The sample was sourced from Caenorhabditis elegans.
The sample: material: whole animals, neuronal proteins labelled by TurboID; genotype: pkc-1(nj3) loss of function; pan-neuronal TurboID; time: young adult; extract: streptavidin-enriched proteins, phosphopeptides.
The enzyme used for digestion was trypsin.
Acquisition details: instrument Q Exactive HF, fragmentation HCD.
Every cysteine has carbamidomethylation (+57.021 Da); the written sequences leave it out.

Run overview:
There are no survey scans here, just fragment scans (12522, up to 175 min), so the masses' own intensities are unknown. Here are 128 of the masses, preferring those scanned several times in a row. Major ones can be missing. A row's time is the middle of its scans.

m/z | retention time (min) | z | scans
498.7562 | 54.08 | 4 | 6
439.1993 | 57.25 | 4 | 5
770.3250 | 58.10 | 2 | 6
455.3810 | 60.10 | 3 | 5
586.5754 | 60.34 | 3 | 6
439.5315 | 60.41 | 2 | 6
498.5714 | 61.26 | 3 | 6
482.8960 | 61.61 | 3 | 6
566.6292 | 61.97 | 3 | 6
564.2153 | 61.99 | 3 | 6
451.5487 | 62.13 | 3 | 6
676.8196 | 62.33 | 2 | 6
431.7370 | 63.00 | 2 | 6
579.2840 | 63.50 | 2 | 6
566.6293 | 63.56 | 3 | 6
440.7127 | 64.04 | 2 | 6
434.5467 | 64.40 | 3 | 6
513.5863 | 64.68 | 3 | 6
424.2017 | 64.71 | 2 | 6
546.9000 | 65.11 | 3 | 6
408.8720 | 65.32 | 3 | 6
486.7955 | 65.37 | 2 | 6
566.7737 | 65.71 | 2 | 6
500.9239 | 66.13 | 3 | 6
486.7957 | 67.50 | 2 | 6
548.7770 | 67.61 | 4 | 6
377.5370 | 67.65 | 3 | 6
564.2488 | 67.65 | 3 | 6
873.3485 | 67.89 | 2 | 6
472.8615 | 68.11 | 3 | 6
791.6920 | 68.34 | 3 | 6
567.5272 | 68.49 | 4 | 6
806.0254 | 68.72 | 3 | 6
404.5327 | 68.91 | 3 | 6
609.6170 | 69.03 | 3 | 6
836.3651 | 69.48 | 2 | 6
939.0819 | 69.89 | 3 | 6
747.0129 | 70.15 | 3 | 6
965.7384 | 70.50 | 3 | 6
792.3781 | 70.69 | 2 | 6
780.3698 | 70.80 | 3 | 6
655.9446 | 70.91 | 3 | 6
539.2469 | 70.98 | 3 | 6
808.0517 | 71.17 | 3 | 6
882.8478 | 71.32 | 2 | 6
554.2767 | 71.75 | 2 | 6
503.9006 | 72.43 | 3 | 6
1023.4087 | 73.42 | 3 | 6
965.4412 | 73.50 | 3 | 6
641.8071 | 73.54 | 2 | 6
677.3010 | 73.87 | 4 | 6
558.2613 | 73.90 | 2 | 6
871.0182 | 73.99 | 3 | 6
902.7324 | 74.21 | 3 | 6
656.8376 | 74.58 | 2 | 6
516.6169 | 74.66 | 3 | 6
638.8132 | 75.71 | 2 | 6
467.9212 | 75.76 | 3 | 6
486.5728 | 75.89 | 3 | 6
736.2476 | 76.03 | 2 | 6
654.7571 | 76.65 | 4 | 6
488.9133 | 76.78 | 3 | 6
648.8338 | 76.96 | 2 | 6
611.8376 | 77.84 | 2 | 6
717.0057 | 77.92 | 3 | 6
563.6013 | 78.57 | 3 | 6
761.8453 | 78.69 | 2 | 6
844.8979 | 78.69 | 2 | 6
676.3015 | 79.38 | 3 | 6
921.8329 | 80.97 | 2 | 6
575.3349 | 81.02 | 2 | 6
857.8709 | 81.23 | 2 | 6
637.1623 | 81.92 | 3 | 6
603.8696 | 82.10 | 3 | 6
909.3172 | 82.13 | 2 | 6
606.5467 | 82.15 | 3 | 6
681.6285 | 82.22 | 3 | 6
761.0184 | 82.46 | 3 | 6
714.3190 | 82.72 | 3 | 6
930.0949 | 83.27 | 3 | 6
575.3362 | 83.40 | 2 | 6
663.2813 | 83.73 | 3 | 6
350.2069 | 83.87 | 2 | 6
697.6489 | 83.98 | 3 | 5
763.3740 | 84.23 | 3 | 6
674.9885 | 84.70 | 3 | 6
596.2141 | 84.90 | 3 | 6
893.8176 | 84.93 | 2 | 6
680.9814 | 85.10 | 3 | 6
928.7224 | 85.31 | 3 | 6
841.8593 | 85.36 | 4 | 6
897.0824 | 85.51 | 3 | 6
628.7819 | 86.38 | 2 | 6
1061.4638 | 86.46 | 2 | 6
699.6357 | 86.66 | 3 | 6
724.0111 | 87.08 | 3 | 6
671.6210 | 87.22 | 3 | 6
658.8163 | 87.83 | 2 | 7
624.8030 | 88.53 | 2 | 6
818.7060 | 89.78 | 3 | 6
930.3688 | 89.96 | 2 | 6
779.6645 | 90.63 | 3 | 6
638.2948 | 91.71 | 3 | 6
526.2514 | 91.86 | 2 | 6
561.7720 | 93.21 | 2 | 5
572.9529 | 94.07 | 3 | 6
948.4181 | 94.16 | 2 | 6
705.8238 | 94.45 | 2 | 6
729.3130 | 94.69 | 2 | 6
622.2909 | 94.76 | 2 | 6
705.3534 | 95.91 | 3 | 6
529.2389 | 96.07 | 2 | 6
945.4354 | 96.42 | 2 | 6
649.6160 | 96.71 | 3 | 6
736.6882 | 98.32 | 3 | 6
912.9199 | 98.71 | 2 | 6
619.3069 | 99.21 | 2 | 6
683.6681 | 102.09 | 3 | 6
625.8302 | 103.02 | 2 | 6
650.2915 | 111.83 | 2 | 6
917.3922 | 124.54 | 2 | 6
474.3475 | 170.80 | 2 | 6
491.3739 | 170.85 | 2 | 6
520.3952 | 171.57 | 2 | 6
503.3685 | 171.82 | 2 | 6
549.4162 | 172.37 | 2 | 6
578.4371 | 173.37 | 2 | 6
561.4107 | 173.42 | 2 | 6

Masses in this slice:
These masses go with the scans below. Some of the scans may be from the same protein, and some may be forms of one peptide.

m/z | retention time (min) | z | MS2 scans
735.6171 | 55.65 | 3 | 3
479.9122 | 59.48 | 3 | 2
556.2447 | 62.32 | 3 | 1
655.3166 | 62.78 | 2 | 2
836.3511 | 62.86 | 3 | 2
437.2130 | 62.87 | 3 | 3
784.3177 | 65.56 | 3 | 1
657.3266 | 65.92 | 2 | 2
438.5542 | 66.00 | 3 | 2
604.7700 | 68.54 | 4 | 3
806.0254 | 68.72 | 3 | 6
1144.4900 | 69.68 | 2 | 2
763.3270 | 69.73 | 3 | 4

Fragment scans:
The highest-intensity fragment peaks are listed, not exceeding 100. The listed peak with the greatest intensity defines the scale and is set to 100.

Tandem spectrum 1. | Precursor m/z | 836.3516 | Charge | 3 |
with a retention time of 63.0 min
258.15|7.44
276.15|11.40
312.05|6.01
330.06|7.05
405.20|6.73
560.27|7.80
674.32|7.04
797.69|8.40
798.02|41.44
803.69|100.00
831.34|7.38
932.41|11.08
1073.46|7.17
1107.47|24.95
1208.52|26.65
Fragment annotation: y2 +EK 276.15, y3 +E 405.20, y9 1107.47, y10 +T 1208.52, b5 560.27, b6 +N 674.32, y2-H2O 258.15, b10-H3PO4 1073.46, precursor-H3PO4 3+ 803.69
Match: RSTSQNS[+79.9663]NTDKTDDELTEEEK (confidence 50%); or RSTSQNSNT[+79.9663]DKTDDELTEEEK (confidence 25%); or other (confidence 25%)
Too few site-determining ions to place the modification firmly.

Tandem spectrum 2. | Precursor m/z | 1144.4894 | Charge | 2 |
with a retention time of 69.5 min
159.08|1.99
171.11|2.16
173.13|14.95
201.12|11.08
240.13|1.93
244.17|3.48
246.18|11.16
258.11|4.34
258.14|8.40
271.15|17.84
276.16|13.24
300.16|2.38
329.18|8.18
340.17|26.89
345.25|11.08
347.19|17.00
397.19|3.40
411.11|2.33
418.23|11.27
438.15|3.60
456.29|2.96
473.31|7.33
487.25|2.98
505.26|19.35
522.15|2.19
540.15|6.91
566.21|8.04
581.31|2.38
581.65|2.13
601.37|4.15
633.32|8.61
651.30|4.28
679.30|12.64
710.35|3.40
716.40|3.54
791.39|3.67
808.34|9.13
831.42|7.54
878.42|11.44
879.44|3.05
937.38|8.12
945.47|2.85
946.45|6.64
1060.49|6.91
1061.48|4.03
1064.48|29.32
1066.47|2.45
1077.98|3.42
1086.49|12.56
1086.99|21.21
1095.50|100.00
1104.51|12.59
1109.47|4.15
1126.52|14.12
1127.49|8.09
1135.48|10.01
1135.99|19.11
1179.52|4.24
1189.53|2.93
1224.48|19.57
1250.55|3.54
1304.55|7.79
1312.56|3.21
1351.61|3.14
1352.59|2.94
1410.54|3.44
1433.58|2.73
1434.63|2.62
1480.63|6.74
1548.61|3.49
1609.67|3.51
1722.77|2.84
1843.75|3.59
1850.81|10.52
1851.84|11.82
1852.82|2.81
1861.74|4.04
Fragment annotation: y2 +EK 276.16, y3 +A 347.19, y4 +A 418.23, y5 +S 505.26, y6 +Q 633.32, y8 +SA 791.39, y9 +S 878.42, y11 +GE 1064.48, y12 +D 1179.52, y13 +A 1250.55, y14 +T 1351.61, y15 +E 1480.63, y16 +E 1609.67, y17 +I 1722.77, y19 +GA 1850.81, b2 +RN 271.15, b3 +S[+79.9663] 438.15, b5 +GA 566.21, b6 +I 679.30, b7 +E 808.34, b8 +E 937.38, b10 +TA 1109.47, b11 +D 1224.48, b13 +GE 1410.54, y2-H2O 258.14, y3-H2O 329.18, y5-H2O 487.25, b3-H3PO4 340.17, b4-H3PO4 397.19, b6-H3PO4 581.31, b7-H3PO4 710.35, b11-H3PO4 1126.52, b13-H3PO4 1312.56, a6 651.30, precursor-H3PO4 2+ 1095.50, precursor-H2O 2+ 1135.48, precursor-NH3 2+ 1135.99, internal SA 159.08
Match: RNS[+79.9663]GAIEETADGESSAQSAAEK (confidence 99%)

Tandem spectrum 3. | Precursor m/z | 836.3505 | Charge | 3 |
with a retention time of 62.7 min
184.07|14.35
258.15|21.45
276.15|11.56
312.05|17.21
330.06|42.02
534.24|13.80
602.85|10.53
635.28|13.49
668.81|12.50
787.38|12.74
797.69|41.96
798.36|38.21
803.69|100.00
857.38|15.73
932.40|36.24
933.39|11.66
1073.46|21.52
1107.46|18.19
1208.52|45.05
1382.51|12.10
Fragment annotation: y2 +EK 276.15, y4 +EE 534.24, y5 +T 635.28, y9 1107.46, y10 +T 1208.52, y11 2+ +K 668.81, y2-H2O 258.15, b8-H3PO4 857.38, b10-H3PO4 1073.46, precursor-H3PO4 3+ 803.69
Match: RSTS[+79.9663]QNSNTDKTDDELTEEEK (confidence 25%); or RS[+79.9663]TSQNSNTDKTDDELTEEEK (confidence 25%); or RSTSQNS[+79.9663]NTDKTDDELTEEEK (confidence 20%); or RST[+79.9663]SQNSNTDKTDDELTEEEK (confidence 15%)
Too few site-determining ions to place the modification firmly.

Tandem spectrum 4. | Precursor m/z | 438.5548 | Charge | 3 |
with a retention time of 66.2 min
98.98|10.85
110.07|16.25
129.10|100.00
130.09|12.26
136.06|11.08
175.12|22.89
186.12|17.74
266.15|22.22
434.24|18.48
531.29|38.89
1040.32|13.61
Fragment annotation: y1 +R 175.12, y4 +TSA 434.24, y5 +P 531.29, y5 2+ 266.15
Match: KTSVS[+79.9663]SLPTSAR (confidence 30%); or KTS[+79.9663]VSSLPTSAR (confidence 30%); or KTSVSS[+79.9663]LPTSAR (confidence 20%); or KT[+79.9663]SVSSLPTSAR (confidence 10%)
Too few site-determining ions to place the modification firmly.

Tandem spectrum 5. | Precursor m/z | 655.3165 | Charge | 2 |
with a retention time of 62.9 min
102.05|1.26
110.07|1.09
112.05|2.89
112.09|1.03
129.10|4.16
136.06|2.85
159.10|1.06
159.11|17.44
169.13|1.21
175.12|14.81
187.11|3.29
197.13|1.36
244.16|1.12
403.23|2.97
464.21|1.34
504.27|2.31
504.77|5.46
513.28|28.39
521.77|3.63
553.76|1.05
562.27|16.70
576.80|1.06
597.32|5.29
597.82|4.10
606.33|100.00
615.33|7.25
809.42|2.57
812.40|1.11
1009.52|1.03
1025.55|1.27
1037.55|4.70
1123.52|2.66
Fragment annotation: y1 +R 175.12, y3 +LD 403.23, y7 2+ 464.21, y9 +PV 1123.52, y9 2+ 562.27, b2 +SV 187.11, y9-H3PO4 1025.55, y9-H3PO4 2+ 513.28, y9-NH3 2+ 553.76, b8-H3PO4 809.42, b10-H3PO4 1037.55, a2 159.11, precursor-H3PO4 2+ 606.33, internal VP-CO 169.13, internal VP 197.13, R-NH3 immonium 112.09
Match: SVPVSRNS[+79.9663]LDR (confidence 50%); or SVPVS[+79.9663]RNSLDR (confidence 35%)
Too few site-determining ions to place the modification firmly.

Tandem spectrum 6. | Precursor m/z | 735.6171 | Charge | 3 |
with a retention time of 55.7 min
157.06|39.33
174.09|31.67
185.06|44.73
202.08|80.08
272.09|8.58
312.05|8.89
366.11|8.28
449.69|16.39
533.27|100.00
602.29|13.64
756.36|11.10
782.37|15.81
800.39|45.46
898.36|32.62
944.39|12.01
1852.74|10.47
Fragment annotation: y5 533.27, y8 +PTS[+79.9663] 898.36, y8 2+ 449.69, b2 +SN 202.08, y6-H3PO4 602.29, y8-H3PO4 800.39, b2-NH3 185.06, b3-NH3 272.09, a2 174.09
Match: SNSDDNCQEKEPTS[+79.9663]PSSSR (confidence 60%); or other (confidence 40%)

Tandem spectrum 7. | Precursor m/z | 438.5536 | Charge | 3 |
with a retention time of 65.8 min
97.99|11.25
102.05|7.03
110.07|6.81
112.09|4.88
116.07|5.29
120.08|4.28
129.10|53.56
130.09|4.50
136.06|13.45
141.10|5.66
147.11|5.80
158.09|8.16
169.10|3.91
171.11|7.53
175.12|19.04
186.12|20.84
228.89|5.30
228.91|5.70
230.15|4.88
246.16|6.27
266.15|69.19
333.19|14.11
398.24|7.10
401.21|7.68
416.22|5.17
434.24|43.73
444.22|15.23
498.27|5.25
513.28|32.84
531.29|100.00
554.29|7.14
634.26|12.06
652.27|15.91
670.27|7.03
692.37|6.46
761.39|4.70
Fragment annotation: y1 +R 175.12, y2 +A 246.16, y3 +S 333.19, y4 +T 434.24, y5 +P 531.29, y5 2+ 266.15, b2 +KT 230.15, y1-NH3 158.09, y4-H2O 416.22, y5-H2O 513.28, y8-NH3 2+ 401.21, b4-H3PO4 398.24, b6-H2O 652.27, R-NH3 immonium 112.09
Match: KTS[+79.9663]VSSLPTSAR (confidence 70%); or KTSVS[+79.9663]SLPTSAR (confidence 15%); or KTSVSS[+79.9663]LPTSAR (confidence 5%)
Too few site-determining ions to place the modification firmly.

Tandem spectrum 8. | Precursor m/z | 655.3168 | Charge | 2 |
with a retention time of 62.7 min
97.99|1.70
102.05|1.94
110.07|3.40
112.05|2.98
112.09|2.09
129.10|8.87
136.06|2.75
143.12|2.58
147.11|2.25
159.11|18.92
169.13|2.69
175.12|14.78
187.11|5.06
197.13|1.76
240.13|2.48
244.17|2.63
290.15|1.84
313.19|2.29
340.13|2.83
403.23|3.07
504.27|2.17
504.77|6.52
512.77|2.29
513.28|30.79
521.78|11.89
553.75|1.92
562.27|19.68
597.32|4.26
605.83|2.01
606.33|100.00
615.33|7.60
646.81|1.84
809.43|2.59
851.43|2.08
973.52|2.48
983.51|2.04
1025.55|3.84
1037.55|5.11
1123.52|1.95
Fragment annotation: y1 +R 175.12, y2 +D 290.15, y3 +L 403.23, y9 1123.52, y9 2+ 562.27, b2 +SV 187.11, y9-H3PO4 1025.55, y9-H3PO4 2+ 513.28, y9-NH3 2+ 553.75, b8-H3PO4 809.43, b10-H3PO4 1037.55, a2 159.11, precursor-H3PO4 2+ 606.33, precursor-NH3 2+ 646.81, internal VP-CO 169.13, internal VP 197.13, R-NH3 immonium 112.09
Match: SVPVSRNS[+79.9663]LDR (confidence 55%); or SVPVS[+79.9663]RNSLDR (confidence 35%)
Too few site-determining ions to place the modification firmly.

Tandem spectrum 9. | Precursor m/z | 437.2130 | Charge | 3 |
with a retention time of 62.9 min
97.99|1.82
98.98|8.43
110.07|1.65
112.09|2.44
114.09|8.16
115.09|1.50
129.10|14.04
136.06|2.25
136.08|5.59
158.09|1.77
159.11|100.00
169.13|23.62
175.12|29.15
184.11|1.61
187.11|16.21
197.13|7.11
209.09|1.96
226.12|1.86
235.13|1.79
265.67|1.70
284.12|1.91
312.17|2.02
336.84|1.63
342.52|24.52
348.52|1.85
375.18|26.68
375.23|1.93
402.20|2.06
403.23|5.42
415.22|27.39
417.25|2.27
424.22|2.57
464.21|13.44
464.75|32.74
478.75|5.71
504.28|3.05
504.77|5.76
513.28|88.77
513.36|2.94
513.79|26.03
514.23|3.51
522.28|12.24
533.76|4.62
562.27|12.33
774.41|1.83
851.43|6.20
Fragment annotation: y1 +R 175.12, y3 +LD 403.23, y7 2+ 464.21, y9 2+ +PV 562.27, y9 3+ 375.18, b2 +SV 187.11, y1-NH3 158.09, y7-H3PO4 2+ 415.22, y8-H3PO4 2+ 464.75, y9-H3PO4 2+ 513.28, a2 159.11, internal VP-CO 169.13, internal VP 197.13, R-NH3 immonium 112.09
Match: SVPVSRNS[+79.9663]LDR (confidence 55%); or SVPVS[+79.9663]RNSLDR (confidence 45%)
Too few site-determining ions to place the modification firmly.

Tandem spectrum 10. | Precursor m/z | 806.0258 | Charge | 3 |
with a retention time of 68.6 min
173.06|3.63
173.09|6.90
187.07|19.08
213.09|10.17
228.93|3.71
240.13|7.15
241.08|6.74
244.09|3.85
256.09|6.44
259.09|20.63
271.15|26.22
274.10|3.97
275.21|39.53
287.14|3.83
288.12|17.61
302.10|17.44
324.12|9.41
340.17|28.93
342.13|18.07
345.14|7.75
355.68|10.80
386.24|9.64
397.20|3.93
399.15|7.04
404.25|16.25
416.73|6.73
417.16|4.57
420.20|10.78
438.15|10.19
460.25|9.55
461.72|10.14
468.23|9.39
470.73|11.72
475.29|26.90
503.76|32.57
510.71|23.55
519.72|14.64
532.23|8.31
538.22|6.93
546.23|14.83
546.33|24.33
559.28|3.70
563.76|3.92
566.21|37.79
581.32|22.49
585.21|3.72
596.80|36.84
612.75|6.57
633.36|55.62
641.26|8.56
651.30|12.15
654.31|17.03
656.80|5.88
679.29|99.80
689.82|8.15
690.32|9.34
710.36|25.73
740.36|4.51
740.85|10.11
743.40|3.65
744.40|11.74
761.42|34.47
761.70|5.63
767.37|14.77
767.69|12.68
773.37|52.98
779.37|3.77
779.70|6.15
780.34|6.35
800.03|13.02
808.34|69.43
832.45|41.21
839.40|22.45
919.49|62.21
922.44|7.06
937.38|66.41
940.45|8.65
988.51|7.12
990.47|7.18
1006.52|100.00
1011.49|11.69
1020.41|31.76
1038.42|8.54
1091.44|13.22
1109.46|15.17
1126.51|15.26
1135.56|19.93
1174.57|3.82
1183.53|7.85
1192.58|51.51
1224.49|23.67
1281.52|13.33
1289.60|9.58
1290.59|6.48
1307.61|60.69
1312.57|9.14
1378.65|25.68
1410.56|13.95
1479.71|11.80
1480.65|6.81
Against scan 2, this peptide measures about 128.09 Da heavier. Recurring here: scan 2's b3, b5, b6, b7, b8, b10, b11 and b13. Moved by the same mass: scan 2's y2 to 404.25 (y3 here), y3 to 475.29 (y4 here), y4 to 546.33 (y5 here), y5 to 633.36 (y6 here), y6 to 761.42 (y7 here).
Fragment annotation: y2 +KK 275.21, y3 +E 404.25, y4 +A 475.29, y5 +A 546.33, y6 +S 633.36, y7 +Q 761.42, y8 +A 832.45, y8 2+ 416.73, y9 +S 919.49, y9 2+ 460.25, y10 +S 1006.52, y10 2+ 503.76, y11 +E 1135.56, y12 +G 1192.58, y12 2+ 596.80, y13 +D 1307.61, y13 2+ 654.31, y14 +A 1378.65, y14 2+ 689.82, y15 +T 1479.71, y15 2+ 740.36, b2 +RN 271.15, b3 +S[+79.9663] 438.15, b5 +GA 566.21, b6 +I 679.29, b7 +E 808.34, b8 +E 937.38, b9 +T 1038.42, b9 2+ 519.72, b10 +A 1109.46, b11 +D 1224.49, b11 2+ 612.75, b12 +G 1281.52, b12 2+ 641.26, b13 +E 1410.56, y3-H2O 386.24, y7-H2O 743.40, y7-NH3 744.40, y10-H2O 988.51, y11-H2O 2+ 559.28, y12-H2O 1174.57, y13-H2O 1289.60, y13-NH3 1290.59, b3-H3PO4 340.17, b4-H3PO4 397.20, b5-H3PO4 468.23, b6-H3PO4 581.32, b7-H3PO4 710.36, b7-H3PO4 2+ 355.68, b8-H3PO4 839.40, b8-H3PO4 2+ 420.20, b9-H3PO4 940.45, b9-H2O 1020.41, b9-H3PO4 2+ 470.73, b9-H2O 2+ 510.71, b10-H3PO4 1011.49, b10-H2O 1091.44, b10-H2O 2+ 546.23, b11-H3PO4 1126.51, b11-H3PO4 2+ 563.76, b12-H3PO4 1183.53, b13-H3PO4 1312.57, b13-H3PO4 2+ 656.80, a5 538.22, a6 651.30, a7 780.34, precursor-H3PO4 3+ 773.37, precursor-H2O 3+ 800.03, internal DG 173.06, internal TA 173.09, internal AD 187.07, internal EE-H2O 241.08, internal ADG 244.09, internal GES-H2O 256.09, internal EE 259.09, internal GES 274.10, internal SAQ 287.14, internal TAD 288.12, internal DGE 302.10, internal TADG 345.14, internal ETAD 417.16, y14 2+ isotope 690.32
Match: RNS[+79.9663]GAIEETADGESSAQSAAEKK (confidence 99%)

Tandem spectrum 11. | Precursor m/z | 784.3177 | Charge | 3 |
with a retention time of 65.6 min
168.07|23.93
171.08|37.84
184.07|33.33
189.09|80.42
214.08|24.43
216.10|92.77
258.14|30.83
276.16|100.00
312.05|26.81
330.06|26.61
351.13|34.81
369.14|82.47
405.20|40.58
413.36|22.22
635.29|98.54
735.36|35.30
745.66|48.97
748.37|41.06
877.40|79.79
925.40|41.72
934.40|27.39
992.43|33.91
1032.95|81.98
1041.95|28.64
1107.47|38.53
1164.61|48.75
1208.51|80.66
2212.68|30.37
Fragment annotation: y2 +EK 276.16, y3 +E 405.20, y5 +TE 635.29, y6 +L 748.37, y7 +E 877.40, y8 +D 992.43, y9 +D 1107.47, y10 +T 1208.51, b2 +ST 189.09, y2-H2O 258.14, y16-H3PO4 2+ 925.40, y18-H3PO4 2+ 1032.95, b2-H2O 171.08, internal SQ 216.10
Match: STSQNS[+79.9663]NTDKTDDELTEEEK (confidence 70%); or STSQNSNT[+79.9663]DKTDDELTEEEK (confidence 25%)
Too few site-determining ions to place the modification firmly.

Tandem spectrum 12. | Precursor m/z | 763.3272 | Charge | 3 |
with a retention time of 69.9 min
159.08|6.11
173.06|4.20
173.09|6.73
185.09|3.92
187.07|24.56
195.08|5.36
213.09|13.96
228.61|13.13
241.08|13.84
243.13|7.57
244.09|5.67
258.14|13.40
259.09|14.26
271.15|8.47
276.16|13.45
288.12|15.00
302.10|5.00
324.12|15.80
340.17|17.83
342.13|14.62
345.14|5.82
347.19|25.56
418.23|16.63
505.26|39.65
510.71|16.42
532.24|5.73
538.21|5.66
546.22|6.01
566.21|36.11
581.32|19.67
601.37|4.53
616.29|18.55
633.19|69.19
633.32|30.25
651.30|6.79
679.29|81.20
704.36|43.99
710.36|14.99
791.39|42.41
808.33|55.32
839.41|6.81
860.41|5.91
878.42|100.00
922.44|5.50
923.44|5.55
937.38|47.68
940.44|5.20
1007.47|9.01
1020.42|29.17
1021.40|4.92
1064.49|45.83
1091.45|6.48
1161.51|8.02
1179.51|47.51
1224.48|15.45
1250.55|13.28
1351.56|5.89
The same neutral mass as scan 2, at another charge and at about the same time. Recurring here: scan 2's y4, y5, y6, y8, y9, y11, y12 and y13.
Fragment annotation: y2 +EK 276.16, y3 +A 347.19, y4 +A 418.23, y5 +S 505.26, y6 +Q 633.32, y7 +A 704.36, y8 +S 791.39, y9 +S 878.42, y10 +E 1007.47, y11 +G 1064.49, y12 +D 1179.51, y13 +A 1250.55, b2 +RN 271.15, b5 +S[+79.9663]GA 566.21, b6 +I 679.29, b7 +E 808.33, b8 +E 937.38, b11 +TAD 1224.48, y2-H2O 258.14, y6-NH3 616.29, y9-H2O 860.41, y12-H2O 1161.51, b3-H3PO4 340.17, b6-H3PO4 581.32, b7-H3PO4 710.36, b8-H3PO4 839.41, b9-H3PO4 940.44, b9-H2O 1020.42, b9-NH3 1021.40, b9-H2O 2+ 510.71, b10-H2O 1091.45, a5 538.21, a6 651.30, internal SA 159.08, internal DG 173.06, internal TA 173.09, internal AD 187.07, internal EE-H2O 241.08, internal IE 243.13, internal ADG 244.09, internal EE 259.09, internal TAD 288.12, internal TADG 345.14
Match: RNS[+79.9663]GAIEETADGESSAQSAAEK (confidence 99%)

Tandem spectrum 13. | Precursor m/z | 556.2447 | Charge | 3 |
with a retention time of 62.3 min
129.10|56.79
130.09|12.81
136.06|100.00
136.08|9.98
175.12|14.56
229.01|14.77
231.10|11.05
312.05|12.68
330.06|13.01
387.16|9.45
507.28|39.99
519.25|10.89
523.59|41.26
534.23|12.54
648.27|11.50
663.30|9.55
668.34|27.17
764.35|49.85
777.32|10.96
Fragment annotation: nothing assigned
Match: no reliable match

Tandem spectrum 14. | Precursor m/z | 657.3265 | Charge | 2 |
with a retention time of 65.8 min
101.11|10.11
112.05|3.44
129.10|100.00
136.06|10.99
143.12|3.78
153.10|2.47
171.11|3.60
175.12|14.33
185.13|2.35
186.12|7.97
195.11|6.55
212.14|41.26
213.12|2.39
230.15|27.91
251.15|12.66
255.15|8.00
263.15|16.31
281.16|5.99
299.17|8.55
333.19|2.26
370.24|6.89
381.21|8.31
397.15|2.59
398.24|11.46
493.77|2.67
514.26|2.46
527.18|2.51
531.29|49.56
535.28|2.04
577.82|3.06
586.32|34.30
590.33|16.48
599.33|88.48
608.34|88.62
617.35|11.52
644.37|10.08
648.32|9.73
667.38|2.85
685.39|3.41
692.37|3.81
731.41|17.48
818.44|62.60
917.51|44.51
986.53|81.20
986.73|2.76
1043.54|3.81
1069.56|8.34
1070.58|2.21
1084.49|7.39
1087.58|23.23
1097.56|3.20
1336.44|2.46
Fragment annotation: y1 +R 175.12, y3 +SA 333.19, y5 +PT 531.29, y6 +L 644.37, y7 +S 731.41, y8 +S 818.44, y9 +V 917.51, y10 +S[+79.9663] 1084.49, b2 +KT 230.15, b3 +S[+79.9663] 397.15, y5-NH3 514.26, y10-H3PO4 986.53, y10-H3PO4 2+ 493.77, y11-H3PO4 1087.58, b2-H2O 212.14, b2-NH3 213.12, b3-H3PO4 299.17, b4-H3PO4 398.24, b7-H3PO4 685.39, a1 101.11, precursor-H3PO4 2+ 608.34, precursor-H2O 2+ 648.32
Match: KTS[+79.9663]VSSLPTSAR (confidence 99%)

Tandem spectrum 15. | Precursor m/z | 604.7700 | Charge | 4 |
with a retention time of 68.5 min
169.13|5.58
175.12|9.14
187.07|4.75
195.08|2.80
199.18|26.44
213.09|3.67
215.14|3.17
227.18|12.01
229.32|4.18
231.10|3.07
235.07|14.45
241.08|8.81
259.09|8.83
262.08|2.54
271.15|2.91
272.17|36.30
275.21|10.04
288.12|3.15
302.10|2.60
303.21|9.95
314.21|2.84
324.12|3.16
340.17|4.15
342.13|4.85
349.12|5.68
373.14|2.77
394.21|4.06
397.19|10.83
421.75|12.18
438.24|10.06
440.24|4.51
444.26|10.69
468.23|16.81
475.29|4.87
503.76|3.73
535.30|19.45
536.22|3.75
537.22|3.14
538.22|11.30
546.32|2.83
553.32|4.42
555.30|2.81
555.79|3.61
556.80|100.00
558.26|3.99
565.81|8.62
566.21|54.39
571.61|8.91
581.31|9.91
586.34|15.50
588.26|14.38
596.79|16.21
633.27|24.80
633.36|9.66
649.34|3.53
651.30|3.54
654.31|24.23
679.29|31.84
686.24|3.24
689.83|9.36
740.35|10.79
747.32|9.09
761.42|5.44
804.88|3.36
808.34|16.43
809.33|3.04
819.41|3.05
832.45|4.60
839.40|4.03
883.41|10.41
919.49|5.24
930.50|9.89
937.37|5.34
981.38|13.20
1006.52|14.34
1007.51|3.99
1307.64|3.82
Same neutral mass as scan 10, in a different charge state and at about the same time. Recurring here: scan 10's y8, y9, y10, y10 2+, y12 2+, y13 2+, y14 2+ and y15 2+.
Fragment annotation: y2 +KK 275.21, y4 +AE 475.29, y5 +A 546.32, y6 +S 633.36, y7 +Q 761.42, y8 +A 832.45, y9 +S 919.49, y10 +S 1006.52, y10 2+ 503.76, y12 2+ +GE 596.79, y13 2+ +D 654.31, y14 2+ +A 689.83, y15 2+ +T 740.35, b2 +RN 271.15, b5 +S[+79.9663]GA 566.21, b6 +I 679.29, b7 +E 808.34, b8 +E 937.37, b3-H3PO4 340.17, b4-H3PO4 397.19, b5-H3PO4 468.23, b6-H3PO4 581.31, b8-H3PO4 839.40, a5 538.22, a6 651.30, internal TAD 288.12, internal DGE 302.10, internal ADGE 373.14
Match: RNS[+79.9663]GAIEETADGESSAQSAAEKK (confidence 99%)

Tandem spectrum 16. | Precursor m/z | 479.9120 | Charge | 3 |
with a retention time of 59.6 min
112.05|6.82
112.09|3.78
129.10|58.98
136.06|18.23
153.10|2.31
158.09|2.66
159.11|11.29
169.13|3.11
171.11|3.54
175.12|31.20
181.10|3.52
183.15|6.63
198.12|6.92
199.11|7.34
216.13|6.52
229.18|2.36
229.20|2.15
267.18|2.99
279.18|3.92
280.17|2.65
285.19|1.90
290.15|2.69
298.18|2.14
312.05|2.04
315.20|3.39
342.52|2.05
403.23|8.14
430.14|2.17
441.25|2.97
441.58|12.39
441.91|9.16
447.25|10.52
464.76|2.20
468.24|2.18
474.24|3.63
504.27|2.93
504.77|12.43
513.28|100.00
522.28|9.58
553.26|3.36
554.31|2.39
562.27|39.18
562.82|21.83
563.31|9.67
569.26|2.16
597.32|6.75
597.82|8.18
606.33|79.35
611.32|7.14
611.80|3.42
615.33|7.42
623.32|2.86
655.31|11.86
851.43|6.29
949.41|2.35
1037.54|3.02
Fragment annotation: y1 +R 175.12, y2 +D 290.15, y3 +L 403.23, y9 2+ 562.27, y10 2+ +V 611.80, y11 2+ +S 655.31, b2 +KS 216.13, b3 +V 315.20, y1-NH3 158.09, y9-H3PO4 2+ 513.28, y9-H2O 2+ 553.26, y11-H3PO4 2+ 606.33, b2-H2O 198.12, b2-NH3 199.11, b3-NH3 298.18, precursor-H3PO4 3+ 447.25, precursor-NH3 3+ 474.24, internal PVSRN 554.31, R-NH3 immonium 112.09
Match: KSVPVSRNS[+79.9663]LDR (confidence 60%); or KSVPVS[+79.9663]RNSLDR (confidence 40%)
Too few site-determining ions to place the modification firmly.

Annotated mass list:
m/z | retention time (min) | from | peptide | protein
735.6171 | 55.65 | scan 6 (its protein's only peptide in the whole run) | SNSDDNCQEKEPTS[+79.9663]PSSSR (uncertain) | pde-1, if the peptide is right (rests on one peptide)
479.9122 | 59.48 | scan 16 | KSVPVSRNS[+79.9663]LDR (site uncertain) | ifg-1
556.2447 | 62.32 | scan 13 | no label | -
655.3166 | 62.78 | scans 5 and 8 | SVPVSRNS[+79.9663]LDR (site uncertain) | ifg-1
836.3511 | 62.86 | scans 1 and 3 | RSTSQNS[+79.9663]NTDKTDDELTEEEK (uncertain) | ifg-1, if the peptide is right
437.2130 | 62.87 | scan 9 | SVPVSRNS[+79.9663]LDR (site uncertain) | ifg-1
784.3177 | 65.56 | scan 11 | STSQNS[+79.9663]NTDKTDDELTEEEK (site uncertain) | ifg-1
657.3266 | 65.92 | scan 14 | KTS[+79.9663]VSSLPTSAR | unc-33
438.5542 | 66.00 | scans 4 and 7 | KTS[+79.9663]VSSLPTSAR (site uncertain) | unc-33
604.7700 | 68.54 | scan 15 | RNS[+79.9663]GAIEETADGESSAQSAAEKK | unc-33
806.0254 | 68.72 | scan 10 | RNS[+79.9663]GAIEETADGESSAQSAAEKK | unc-33
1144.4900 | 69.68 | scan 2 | RNS[+79.9663]GAIEETADGESSAQSAAEK | unc-33
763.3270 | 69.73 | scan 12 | RNS[+79.9663]GAIEETADGESSAQSAAEK | unc-33

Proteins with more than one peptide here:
- Scans 2, 4, 7, 10, 12, 14 and 15: 3 peptides of Protein unc-33 (unc-33, Q01630). These scans cover residues 86-97 and 297-319 of its 854 residues.
- Scans 3, 5, 8, 9, 11 and 16: 4 peptides of MIF4G domain-containing protein (ifg-1, A0A486WX07). These scans cover residues 807-818 and 923-943 of its 1160 residues. Scan 1 may belong here too.